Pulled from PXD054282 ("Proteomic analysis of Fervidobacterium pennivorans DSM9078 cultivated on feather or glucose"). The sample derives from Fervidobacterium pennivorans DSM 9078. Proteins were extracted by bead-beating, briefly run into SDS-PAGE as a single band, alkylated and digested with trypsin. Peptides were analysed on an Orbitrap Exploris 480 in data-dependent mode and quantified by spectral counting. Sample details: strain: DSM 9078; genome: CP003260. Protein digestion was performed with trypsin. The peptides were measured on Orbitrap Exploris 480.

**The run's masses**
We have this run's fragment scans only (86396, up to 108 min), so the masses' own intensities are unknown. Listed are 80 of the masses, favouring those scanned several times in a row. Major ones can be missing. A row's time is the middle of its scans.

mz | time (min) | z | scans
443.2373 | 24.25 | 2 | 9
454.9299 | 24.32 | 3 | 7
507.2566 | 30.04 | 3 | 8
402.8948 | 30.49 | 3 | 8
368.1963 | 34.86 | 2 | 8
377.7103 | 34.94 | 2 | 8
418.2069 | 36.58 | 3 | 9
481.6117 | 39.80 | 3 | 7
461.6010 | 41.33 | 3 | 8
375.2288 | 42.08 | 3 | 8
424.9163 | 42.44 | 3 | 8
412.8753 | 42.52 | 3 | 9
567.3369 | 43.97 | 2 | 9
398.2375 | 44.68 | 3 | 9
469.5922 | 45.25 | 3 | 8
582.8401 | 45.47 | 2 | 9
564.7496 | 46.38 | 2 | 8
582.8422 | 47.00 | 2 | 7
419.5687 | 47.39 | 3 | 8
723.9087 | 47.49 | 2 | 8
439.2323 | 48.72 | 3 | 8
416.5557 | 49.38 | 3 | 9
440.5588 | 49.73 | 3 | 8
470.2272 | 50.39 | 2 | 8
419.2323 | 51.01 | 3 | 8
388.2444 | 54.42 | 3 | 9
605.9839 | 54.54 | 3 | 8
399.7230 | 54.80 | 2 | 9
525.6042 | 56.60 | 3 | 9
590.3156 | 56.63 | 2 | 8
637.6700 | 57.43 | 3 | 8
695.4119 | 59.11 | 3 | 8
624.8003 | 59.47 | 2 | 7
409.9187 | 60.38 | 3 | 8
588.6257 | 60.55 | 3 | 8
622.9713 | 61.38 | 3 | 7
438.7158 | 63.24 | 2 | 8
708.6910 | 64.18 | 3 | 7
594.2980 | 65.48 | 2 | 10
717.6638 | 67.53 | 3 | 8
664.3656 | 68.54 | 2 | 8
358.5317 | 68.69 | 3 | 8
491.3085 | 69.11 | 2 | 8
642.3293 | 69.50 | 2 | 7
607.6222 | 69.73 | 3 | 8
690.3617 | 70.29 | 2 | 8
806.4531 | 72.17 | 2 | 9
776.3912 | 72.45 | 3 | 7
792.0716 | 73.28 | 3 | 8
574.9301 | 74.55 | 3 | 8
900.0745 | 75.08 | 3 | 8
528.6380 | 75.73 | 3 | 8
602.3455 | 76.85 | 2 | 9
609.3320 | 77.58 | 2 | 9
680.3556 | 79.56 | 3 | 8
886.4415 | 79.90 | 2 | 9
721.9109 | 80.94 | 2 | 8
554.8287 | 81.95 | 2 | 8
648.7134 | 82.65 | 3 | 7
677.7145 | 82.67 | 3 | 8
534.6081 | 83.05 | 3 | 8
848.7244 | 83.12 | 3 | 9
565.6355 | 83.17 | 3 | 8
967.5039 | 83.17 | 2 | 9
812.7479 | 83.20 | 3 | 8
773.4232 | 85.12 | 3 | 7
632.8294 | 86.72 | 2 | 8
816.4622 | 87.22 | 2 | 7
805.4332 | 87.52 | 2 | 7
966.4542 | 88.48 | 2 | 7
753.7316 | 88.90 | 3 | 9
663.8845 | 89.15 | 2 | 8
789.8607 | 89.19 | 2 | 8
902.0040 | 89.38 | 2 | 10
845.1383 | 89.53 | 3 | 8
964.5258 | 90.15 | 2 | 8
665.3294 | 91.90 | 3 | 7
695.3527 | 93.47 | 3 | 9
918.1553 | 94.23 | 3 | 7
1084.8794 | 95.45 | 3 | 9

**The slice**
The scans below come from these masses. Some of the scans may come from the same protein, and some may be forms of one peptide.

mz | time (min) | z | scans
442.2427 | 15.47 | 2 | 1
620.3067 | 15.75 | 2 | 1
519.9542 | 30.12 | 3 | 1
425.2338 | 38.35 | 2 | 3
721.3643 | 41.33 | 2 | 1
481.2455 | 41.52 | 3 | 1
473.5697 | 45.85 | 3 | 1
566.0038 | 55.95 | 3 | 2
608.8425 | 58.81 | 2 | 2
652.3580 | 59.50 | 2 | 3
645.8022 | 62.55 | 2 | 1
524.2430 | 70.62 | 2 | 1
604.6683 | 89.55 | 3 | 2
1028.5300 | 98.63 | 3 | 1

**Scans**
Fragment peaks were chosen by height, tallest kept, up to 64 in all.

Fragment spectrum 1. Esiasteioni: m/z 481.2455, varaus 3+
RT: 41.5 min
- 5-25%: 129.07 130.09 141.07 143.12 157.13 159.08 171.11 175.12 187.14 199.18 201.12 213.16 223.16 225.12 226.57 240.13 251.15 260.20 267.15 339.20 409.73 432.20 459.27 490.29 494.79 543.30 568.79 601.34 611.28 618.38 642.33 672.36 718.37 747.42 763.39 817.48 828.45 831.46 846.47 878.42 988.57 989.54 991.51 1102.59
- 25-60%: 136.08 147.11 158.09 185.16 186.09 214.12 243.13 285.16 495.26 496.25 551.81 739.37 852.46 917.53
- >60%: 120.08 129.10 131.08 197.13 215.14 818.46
Interpreted peaks:
175.12 y1
496.25 y4
611.28 y5
739.37 y6
852.46 y7
495.26 y8^2+
568.79 y9^2+
642.33 y10^2+
159.08 b2
831.46 b7
158.09 y1-17
141.07 b2-18
131.08 a2
432.20 internal FFH
120.08 immonium F
136.08 immonium Y
Candidate: SAFFHIKDTYGR
Reliability: 99%
Other possibilities: none in contention
From: Lysine--tRNA ligase (lysS, H9UDF1)

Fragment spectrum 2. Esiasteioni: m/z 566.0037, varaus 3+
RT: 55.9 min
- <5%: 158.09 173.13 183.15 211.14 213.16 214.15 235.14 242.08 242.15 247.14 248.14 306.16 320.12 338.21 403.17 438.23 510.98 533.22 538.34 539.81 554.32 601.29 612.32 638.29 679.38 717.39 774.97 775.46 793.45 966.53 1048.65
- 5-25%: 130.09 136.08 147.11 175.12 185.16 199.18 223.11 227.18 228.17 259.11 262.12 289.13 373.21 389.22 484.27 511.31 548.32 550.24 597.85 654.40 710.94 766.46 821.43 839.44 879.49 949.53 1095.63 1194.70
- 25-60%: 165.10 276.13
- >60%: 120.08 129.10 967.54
Interpreted peaks:
147.11 y1
373.21 y3
601.29 y5
967.54 y8
484.27 y8^2+
1095.63 y9
548.32 y9^2+
1194.70 y10
597.85 y10^2+
654.40 y11^2+
774.97 y13^2+
276.13 b2
389.22 b3
129.10 y1-18
130.09 y1-17
949.53 y8-18
539.81 y9-17^2+
259.11 b2-17
248.14 a2
183.15 internal PL-28
185.16 internal LV-28
199.18 internal LL-28
211.14 internal PL
213.16 internal LV
214.15 internal QL-28
227.18 internal LL
228.17 internal VK
242.15 internal QL
120.08 immonium F
Candidate: FQLLVKPLRPMPEK
Reliability: 99%
Other possibilities: none in contention
From: Lysine--tRNA ligase (lysS, H9UDF1)

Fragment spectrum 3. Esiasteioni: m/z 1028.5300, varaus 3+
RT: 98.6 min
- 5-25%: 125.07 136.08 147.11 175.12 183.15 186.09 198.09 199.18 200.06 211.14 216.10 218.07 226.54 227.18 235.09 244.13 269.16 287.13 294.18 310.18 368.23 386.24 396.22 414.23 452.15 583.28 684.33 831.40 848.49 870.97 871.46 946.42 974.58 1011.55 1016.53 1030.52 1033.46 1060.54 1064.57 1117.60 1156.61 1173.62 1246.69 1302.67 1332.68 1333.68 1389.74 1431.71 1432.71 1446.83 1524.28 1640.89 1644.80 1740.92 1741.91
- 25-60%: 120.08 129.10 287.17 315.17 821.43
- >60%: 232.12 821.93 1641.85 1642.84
Interpreted peaks:
147.11 y1
294.18 y2
848.49 y8
1246.69 y12
1446.83 y14
1117.60 y20^2+
244.13 b2
129.10 y1-18
120.08 immonium F
Candidate: DKTENFDFFKEHVTVGDIIGVEGIVFK
Reliability: 75%
Other possibilities: NTVVLEDNAMKGPYLRFWENGLLFTR (prob. 5%); another sequence or form (prob. 20%)
From: Lysine--tRNA ligase (lysS, H9UDF1), if the peptide is right

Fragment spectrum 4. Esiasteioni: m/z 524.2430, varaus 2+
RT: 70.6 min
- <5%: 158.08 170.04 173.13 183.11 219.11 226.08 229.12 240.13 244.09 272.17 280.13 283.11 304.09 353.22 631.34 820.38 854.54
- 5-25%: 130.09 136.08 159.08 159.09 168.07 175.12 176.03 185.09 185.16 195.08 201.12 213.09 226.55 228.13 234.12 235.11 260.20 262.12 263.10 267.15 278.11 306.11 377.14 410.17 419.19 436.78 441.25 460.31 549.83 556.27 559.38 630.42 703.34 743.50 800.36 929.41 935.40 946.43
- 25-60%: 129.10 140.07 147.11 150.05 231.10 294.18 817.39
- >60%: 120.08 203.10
Interpreted peaks:
147.11 y1
294.18 y2
441.25 y3
556.27 y4
703.34 y5
817.39 y6
946.43 y7
231.10 b2
129.10 y1-18
130.09 y1-17
800.36 y6-17
929.41 y7-17
213.09 b2-18
203.10 a2
226.08 internal EN-18
234.12 internal NF-28
235.11 internal FD-28
244.09 internal EN
262.12 internal NF
263.10 internal FD
377.14 internal NFD
410.17 internal FDF
120.08 immonium F
Candidate: TENFDFFK
Reliability: 99%
Other possibilities: none in contention
From: Lysine--tRNA ligase (lysS, H9UDF1)

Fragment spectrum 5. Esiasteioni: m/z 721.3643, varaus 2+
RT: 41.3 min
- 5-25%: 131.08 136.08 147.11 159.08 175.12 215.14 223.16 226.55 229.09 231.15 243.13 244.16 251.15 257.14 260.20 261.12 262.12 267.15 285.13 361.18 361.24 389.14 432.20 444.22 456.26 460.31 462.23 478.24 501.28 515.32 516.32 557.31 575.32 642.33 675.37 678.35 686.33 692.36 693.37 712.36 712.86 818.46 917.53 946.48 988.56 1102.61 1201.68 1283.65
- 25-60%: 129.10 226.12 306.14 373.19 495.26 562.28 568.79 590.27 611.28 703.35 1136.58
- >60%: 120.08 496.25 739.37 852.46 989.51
The same neutral mass as scan 1, in a different charge state and at about the same time. Shared peaks include that scan's y1, y4, y5, y6, y7, y8^2+, y9^2+ and y10^2+.
Interpreted peaks:
175.12 y1
496.25 y4
611.28 y5
739.37 y6
852.46 y7
989.51 y8
495.26 y8^2+
1136.58 y9
568.79 y9^2+
1283.65 y10
642.33 y10^2+
159.08 b2
306.14 b3
590.27 b5
703.35 b6
946.48 b8
478.24 y4-18
361.18 y6-18^2+
131.08 a2
562.28 a5
675.37 a6
712.36 parent-18^2+
712.86 parent-17^2+
223.16 internal HI-28
251.15 internal HI
432.20 internal FFH
120.08 immonium F
136.08 immonium Y
Candidate: SAFFHIKDTYGR
Reliability: 99%
Other possibilities: none in contention
From: Lysine--tRNA ligase (lysS, H9UDF1)

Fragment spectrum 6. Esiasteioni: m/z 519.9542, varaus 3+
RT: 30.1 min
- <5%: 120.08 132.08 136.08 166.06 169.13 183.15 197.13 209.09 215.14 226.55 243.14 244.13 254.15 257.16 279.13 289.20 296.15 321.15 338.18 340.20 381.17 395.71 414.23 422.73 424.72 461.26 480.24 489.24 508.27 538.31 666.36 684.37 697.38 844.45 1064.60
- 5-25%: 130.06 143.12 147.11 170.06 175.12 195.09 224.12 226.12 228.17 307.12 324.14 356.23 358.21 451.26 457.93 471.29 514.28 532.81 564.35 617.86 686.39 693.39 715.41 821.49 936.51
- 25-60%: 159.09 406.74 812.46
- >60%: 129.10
Interpreted peaks:
175.12 y1
451.26 y3
564.35 y4
693.39 y5
821.49 y6
936.51 y7
1064.60 y8
532.81 y8^2+
617.86 y10^2+
686.39 y11^2+
457.93 y11^3+
324.14 b2
381.17 b3
321.15 y2-17
424.72 b7-17^2+
489.24 b8-17^2+
296.15 a2
514.28 parent-17^3+
414.23 internal GIKD
136.08 immonium Y
159.09 immonium W
Candidate: WHGIKDKEILYR
Reliability: 99%
Other possibilities: none in contention
From: Lysine--tRNA ligase (lysS, H9UDF1)

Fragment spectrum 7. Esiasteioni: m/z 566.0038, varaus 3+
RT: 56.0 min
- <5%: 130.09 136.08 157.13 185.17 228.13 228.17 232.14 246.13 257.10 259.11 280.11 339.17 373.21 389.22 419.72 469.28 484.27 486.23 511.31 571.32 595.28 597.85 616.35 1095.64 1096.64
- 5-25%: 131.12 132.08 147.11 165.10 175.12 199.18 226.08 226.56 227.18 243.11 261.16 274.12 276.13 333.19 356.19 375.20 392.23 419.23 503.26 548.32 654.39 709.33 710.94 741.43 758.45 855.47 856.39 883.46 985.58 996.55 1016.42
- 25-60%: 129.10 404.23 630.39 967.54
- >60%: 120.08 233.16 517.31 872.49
The same precursor as scan 2 and at about the same time. Recurring here: scan 2's y1, y3, y8, y8^2+, y9, y9^2+, y10^2+ and y11^2+.
Interpreted peaks:
147.11 y1
373.21 y3
967.54 y8
484.27 y8^2+
1095.64 y9
548.32 y9^2+
597.85 y10^2+
654.39 y11^2+
276.13 b2
389.22 b3
129.10 y1-18
130.09 y1-17
486.23 y4-18
259.11 b2-17
120.08 immonium F
1096.64 y9 M+1
Candidate: FQLLVKPLRPMPEK
Reliability: 99%
Other possibilities: none in contention
From: Lysine--tRNA ligase (lysS, H9UDF1)
Probable co-eluting peptide: FINQIIATGR (2+), giving y1 175.12, y2 232.14, b2 261.16, y3 333.19, b3 375.20, y4 404.23, b4 503.26, y5 517.31, b5 616.35, y6 630.39, y7 758.45, y8 872.49, y9 985.58

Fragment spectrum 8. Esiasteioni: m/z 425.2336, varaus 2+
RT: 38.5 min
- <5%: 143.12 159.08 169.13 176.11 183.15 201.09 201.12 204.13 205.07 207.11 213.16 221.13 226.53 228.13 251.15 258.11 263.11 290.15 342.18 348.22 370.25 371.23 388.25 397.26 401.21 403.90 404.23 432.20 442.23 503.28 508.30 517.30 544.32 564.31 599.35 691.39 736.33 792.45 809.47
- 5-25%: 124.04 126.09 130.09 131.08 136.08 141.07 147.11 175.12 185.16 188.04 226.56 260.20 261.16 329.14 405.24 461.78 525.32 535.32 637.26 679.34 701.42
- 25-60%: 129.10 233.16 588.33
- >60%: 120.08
Compared with scan 5, the neutral mass is about 592.26 Da lighter. Recurring here: that scan's b2. Shifted by that mass: that scan's y6 to 147.11 (y1 here), y7 to 260.20 (y2 here), y8 to 397.26 (y3 here), y9 to 544.32 (y4 here), y10 to 691.39 (y5 here).
Interpreted peaks:
147.11 y1
260.20 y2
397.26 y3
544.32 y4
691.39 y5
159.08 b2
129.10 y1-18
130.09 y1-17
141.07 b2-18
131.08 a2
432.20 internal FFH
120.08 immonium F
Candidate: SAFFHIK
Reliability: 99%
Other possibilities: none in contention
From: Lysine--tRNA ligase (lysS, H9UDF1)

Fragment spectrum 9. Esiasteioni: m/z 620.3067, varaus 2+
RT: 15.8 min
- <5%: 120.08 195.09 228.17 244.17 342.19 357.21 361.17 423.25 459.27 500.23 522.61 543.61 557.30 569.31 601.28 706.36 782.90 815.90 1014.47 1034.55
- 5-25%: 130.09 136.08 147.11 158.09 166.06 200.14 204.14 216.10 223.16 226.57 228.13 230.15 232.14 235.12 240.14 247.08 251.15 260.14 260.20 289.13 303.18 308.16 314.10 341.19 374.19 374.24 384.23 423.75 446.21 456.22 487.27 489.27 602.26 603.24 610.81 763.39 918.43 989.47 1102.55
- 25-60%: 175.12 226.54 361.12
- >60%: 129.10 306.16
Interpreted peaks:
175.12 y1
303.18 y2
374.19 y6^2+
918.43 y8
989.47 y9
1102.55 y10
251.15 b2
158.09 y1-17
223.16 a2
Candidate: HLANGEVTDQR
Reliability: 99%
Other possibilities: none in contention
From: Lysine--tRNA ligase (lysS, H9UDF1)

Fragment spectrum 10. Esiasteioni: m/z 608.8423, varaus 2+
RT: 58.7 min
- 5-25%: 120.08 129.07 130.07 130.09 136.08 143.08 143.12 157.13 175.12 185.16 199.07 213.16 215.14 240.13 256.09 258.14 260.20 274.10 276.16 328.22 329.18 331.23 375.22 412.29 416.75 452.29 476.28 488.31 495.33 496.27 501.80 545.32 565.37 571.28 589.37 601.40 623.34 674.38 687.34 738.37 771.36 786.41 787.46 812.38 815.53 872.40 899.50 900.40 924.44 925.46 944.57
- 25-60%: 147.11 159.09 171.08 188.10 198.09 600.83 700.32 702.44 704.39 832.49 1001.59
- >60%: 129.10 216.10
Interpreted peaks:
147.11 y1
276.16 y2
375.22 y3
488.31 y4
601.40 y5
702.44 y6
815.53 y7
944.57 y8
1001.59 y9
216.10 b2
129.10 y1-18
130.09 y1-17
258.14 y2-18
198.09 b2-18
199.07 b2-17
256.09 b3-17
188.10 a2
328.22 internal ITI
Candidate: NTGEITILVEK
Reliability: 99%
Other possibilities: none in contention
From: Lysine--tRNA ligase (lysS, H9UDF1)

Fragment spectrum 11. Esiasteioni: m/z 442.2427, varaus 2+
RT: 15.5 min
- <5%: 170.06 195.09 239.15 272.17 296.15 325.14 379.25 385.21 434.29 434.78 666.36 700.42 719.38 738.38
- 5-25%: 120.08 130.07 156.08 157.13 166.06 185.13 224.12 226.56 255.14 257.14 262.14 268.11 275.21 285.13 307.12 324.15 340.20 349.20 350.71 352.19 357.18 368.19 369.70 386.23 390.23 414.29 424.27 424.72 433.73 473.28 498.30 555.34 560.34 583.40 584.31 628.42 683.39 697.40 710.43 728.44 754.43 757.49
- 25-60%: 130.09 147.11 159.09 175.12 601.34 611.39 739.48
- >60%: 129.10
Compared with scan 6, the neutral mass is about 674.37 Da lighter. Recurring here: scan 6's b2. Moved by the same mass, divided by the ion's charge: that scan's y6 to 147.11 (y1 here), y7 to 262.14 (y2 here), y8 to 390.23 (y3 here), y11^2+ to 349.20 (y6^2+ here).
Interpreted peaks:
147.11 y1
262.14 y2
390.23 y3
560.34 y5
697.40 y6
349.20 y6^2+
324.15 b2
129.10 y1-18
130.09 y1-17
340.20 y6-18^2+
296.15 a2
433.73 parent-17^2+
159.09 immonium W
Candidate: WHGIKDK
Reliability: 99%
Other possibilities: none in contention
From: Lysine--tRNA ligase (lysS, H9UDF1)

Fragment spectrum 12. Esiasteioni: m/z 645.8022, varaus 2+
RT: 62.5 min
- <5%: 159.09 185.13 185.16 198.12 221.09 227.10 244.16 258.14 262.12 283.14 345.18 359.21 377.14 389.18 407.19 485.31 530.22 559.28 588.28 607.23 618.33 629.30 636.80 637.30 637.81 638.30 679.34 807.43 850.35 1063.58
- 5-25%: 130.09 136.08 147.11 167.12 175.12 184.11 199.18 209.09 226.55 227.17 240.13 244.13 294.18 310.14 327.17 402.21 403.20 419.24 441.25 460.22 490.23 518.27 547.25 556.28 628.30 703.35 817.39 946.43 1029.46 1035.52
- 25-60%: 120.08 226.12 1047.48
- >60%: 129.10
Relative to scan 4, the neutral mass is about 243.12 Da heavier. Recurring here: scan 4's y1, y2, y3, y4, y5, y6 and y7.
Interpreted peaks:
147.11 y1
294.18 y2
441.25 y3
556.28 y4
703.35 y5
817.39 y6
946.43 y7
1047.48 y8
244.13 b2
850.35 b7
129.10 y1-18
130.09 y1-17
1029.46 y8-18
226.12 b2-18
227.10 b2-17
327.17 b3-18
636.80 parent-18^2+
120.08 immonium F
637.30 parent-18^2+ M+1
Candidate: DKTENFDFFK
Reliability: 99%
Other possibilities: none in contention
From: Lysine--tRNA ligase (lysS, H9UDF1)

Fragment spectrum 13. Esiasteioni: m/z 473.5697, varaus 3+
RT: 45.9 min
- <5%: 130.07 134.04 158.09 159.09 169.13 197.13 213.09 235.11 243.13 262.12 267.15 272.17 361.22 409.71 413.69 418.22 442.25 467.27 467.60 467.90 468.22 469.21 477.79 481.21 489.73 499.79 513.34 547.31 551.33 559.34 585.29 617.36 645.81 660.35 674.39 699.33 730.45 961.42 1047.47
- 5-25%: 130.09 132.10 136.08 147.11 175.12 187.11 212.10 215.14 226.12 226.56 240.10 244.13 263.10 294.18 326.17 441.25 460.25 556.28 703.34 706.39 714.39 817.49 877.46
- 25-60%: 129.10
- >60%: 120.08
Compared with scan 12, the neutral mass is about 128.10 Da heavier. Shared peaks include that scan's y1, y2, y3, y4, y5 and y8.
Interpreted peaks:
147.11 y1
294.18 y2
441.25 y3
556.28 y4
703.34 y5
1047.47 y8
645.81 y10^2+
244.13 b2
489.73 b8^2+
129.10 y1-18
130.09 y1-17
226.12 b2-18
585.29 b5-17
699.33 b6-17
961.42 b8-17
481.21 b8-17^2+
467.90 parent-17^3+
235.11 internal FD-28
262.12 internal NF
263.10 internal FD
120.08 immonium F
468.22 parent-17^3+ M+1
Candidate: KDKTENFDFFK
Reliability: 99%
Other possibilities: none in contention
From: Lysine--tRNA ligase (lysS, H9UDF1)

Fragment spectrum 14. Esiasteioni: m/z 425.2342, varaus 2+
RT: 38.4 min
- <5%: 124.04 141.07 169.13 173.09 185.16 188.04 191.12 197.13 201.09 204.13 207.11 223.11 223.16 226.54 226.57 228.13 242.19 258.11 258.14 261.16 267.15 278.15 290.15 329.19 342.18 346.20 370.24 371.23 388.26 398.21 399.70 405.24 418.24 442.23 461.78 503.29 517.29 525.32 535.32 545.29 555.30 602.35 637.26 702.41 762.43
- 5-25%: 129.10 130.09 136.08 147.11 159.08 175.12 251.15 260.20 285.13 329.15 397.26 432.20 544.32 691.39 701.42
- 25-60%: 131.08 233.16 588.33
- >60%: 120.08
Same precursor as scan 8 and at about the same time. Recurring here: that scan's b2, y1, y2, y3, y4 and y5.
Interpreted peaks:
147.11 y1
260.20 y2
397.26 y3
544.32 y4
691.39 y5
346.20 y5^2+
762.43 y6
159.08 b2
129.10 y1-18
130.09 y1-17
242.19 y2-18
141.07 b2-18
131.08 a2
278.15 a3
223.16 internal HI-28
251.15 internal HI
285.13 internal FH
432.20 internal FFH
120.08 immonium F
Candidate: SAFFHIK
Reliability: 99%
Other possibilities: none in contention
From: Lysine--tRNA ligase (lysS, H9UDF1)

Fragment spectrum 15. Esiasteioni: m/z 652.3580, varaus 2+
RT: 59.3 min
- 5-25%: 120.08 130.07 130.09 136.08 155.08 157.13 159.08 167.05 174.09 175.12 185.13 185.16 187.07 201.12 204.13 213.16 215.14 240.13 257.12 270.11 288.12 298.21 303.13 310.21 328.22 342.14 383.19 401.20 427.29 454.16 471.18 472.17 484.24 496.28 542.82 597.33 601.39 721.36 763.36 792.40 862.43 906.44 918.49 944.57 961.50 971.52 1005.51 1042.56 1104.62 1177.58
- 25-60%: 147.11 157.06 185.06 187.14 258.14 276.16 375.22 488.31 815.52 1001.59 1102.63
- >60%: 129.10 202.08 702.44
Relative to scan 10, this peptide measures about 87.03 Da heavier. The peaks in common include scan 10's y2, y3, y4, y5, y6, y7, y8 and y9. Shifted by that mass: scan 10's b2 to 303.13 (b3 here).
Interpreted peaks:
147.11 y1
276.16 y2
375.22 y3
488.31 y4
601.39 y5
702.44 y6
815.52 y7
944.57 y8
1001.59 y9
1102.63 y10
202.08 b2
303.13 b3
129.10 y1-18
130.09 y1-17
258.14 y2-18
542.82 y10-18^2+
185.06 b2-17
342.14 b4-18
471.18 b5-18
472.17 b5-17
174.09 a2
159.08 internal TG
185.16 internal LV-28
187.07 internal GE
187.14 internal IT-28
213.16 internal LV
215.14 internal IT
270.11 internal TGE-18
288.12 internal TGE
310.21 internal ITI-18
328.22 internal ITI
401.20 internal TGEI
427.29 internal TILV
Candidate: SNTGEITILVEK
Reliability: 99%
Other possibilities: none in contention
From: Lysine--tRNA ligase (lysS, H9UDF1)

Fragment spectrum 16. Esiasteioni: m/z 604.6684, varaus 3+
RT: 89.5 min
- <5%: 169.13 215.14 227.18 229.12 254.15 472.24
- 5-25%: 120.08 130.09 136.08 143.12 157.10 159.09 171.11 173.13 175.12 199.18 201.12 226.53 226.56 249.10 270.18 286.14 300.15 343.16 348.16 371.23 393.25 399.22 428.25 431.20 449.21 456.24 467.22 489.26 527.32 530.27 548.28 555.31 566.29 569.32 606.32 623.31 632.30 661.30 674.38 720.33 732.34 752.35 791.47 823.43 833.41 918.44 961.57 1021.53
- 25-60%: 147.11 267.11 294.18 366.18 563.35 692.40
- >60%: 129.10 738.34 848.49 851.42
Interpreted peaks:
147.11 y1
294.18 y2
393.25 y3
563.35 y5
692.40 y6
791.47 y7
848.49 y8
961.57 y9
267.11 b2
366.18 b3
467.22 b4
566.29 b5
623.31 b6
738.34 b7
851.42 b8
1021.53 b10
129.10 y1-18
130.09 y1-17
674.38 y6-18
249.10 b2-18
348.16 b3-18
449.21 b4-18
548.28 b5-18
720.33 b7-18
833.41 b8-18
823.43 a8
143.12 internal IG-28
157.10 internal VG
171.11 internal IG
173.13 internal VT-28
199.18 internal II-28
201.12 internal VT
227.18 internal II
229.12 internal DI
270.18 internal IGV
286.14 internal GDI
300.15 internal EGI
343.16 internal GVEG
399.22 internal GDII
120.08 immonium F
Candidate: EHVTVGDIIGVEGIVFK
Reliability: 99%
Other possibilities: none in contention
From: Lysine--tRNA ligase (lysS, H9UDF1)

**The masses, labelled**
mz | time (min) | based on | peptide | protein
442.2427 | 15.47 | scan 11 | WHGIKDK | lysS
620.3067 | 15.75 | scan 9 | HLANGEVTDQR | lysS
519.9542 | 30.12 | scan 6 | WHGIKDKEILYR | lysS
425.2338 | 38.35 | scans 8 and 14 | SAFFHIK | lysS
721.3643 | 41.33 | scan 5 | SAFFHIKDTYGR | lysS
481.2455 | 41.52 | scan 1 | SAFFHIKDTYGR | lysS
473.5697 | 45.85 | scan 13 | KDKTENFDFFK | lysS
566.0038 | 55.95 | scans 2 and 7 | FQLLVKPLRPMPEK | lysS
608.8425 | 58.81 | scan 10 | NTGEITILVEK | lysS
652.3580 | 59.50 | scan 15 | SNTGEITILVEK | lysS
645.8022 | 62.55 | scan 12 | DKTENFDFFK | lysS
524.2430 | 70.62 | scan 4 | TENFDFFK | lysS
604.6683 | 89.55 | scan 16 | EHVTVGDIIGVEGIVFK | lysS
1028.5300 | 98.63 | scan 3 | DKTENFDFFKEHVTVGDIIGVEGIVFK (uncertain) | lysS, if the peptide is right

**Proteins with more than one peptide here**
- Scans 1, 2, 4, 5, 6, 7, 8, 9, 10, 11, 12, 13, 14, 15 and 16: 12 peptides of Lysine--tRNA ligase (lysS, H9UDF1). These scans cover residues 43-53, 69-80 and 87-152 of its 505 residues. Scan 3 may belong here too.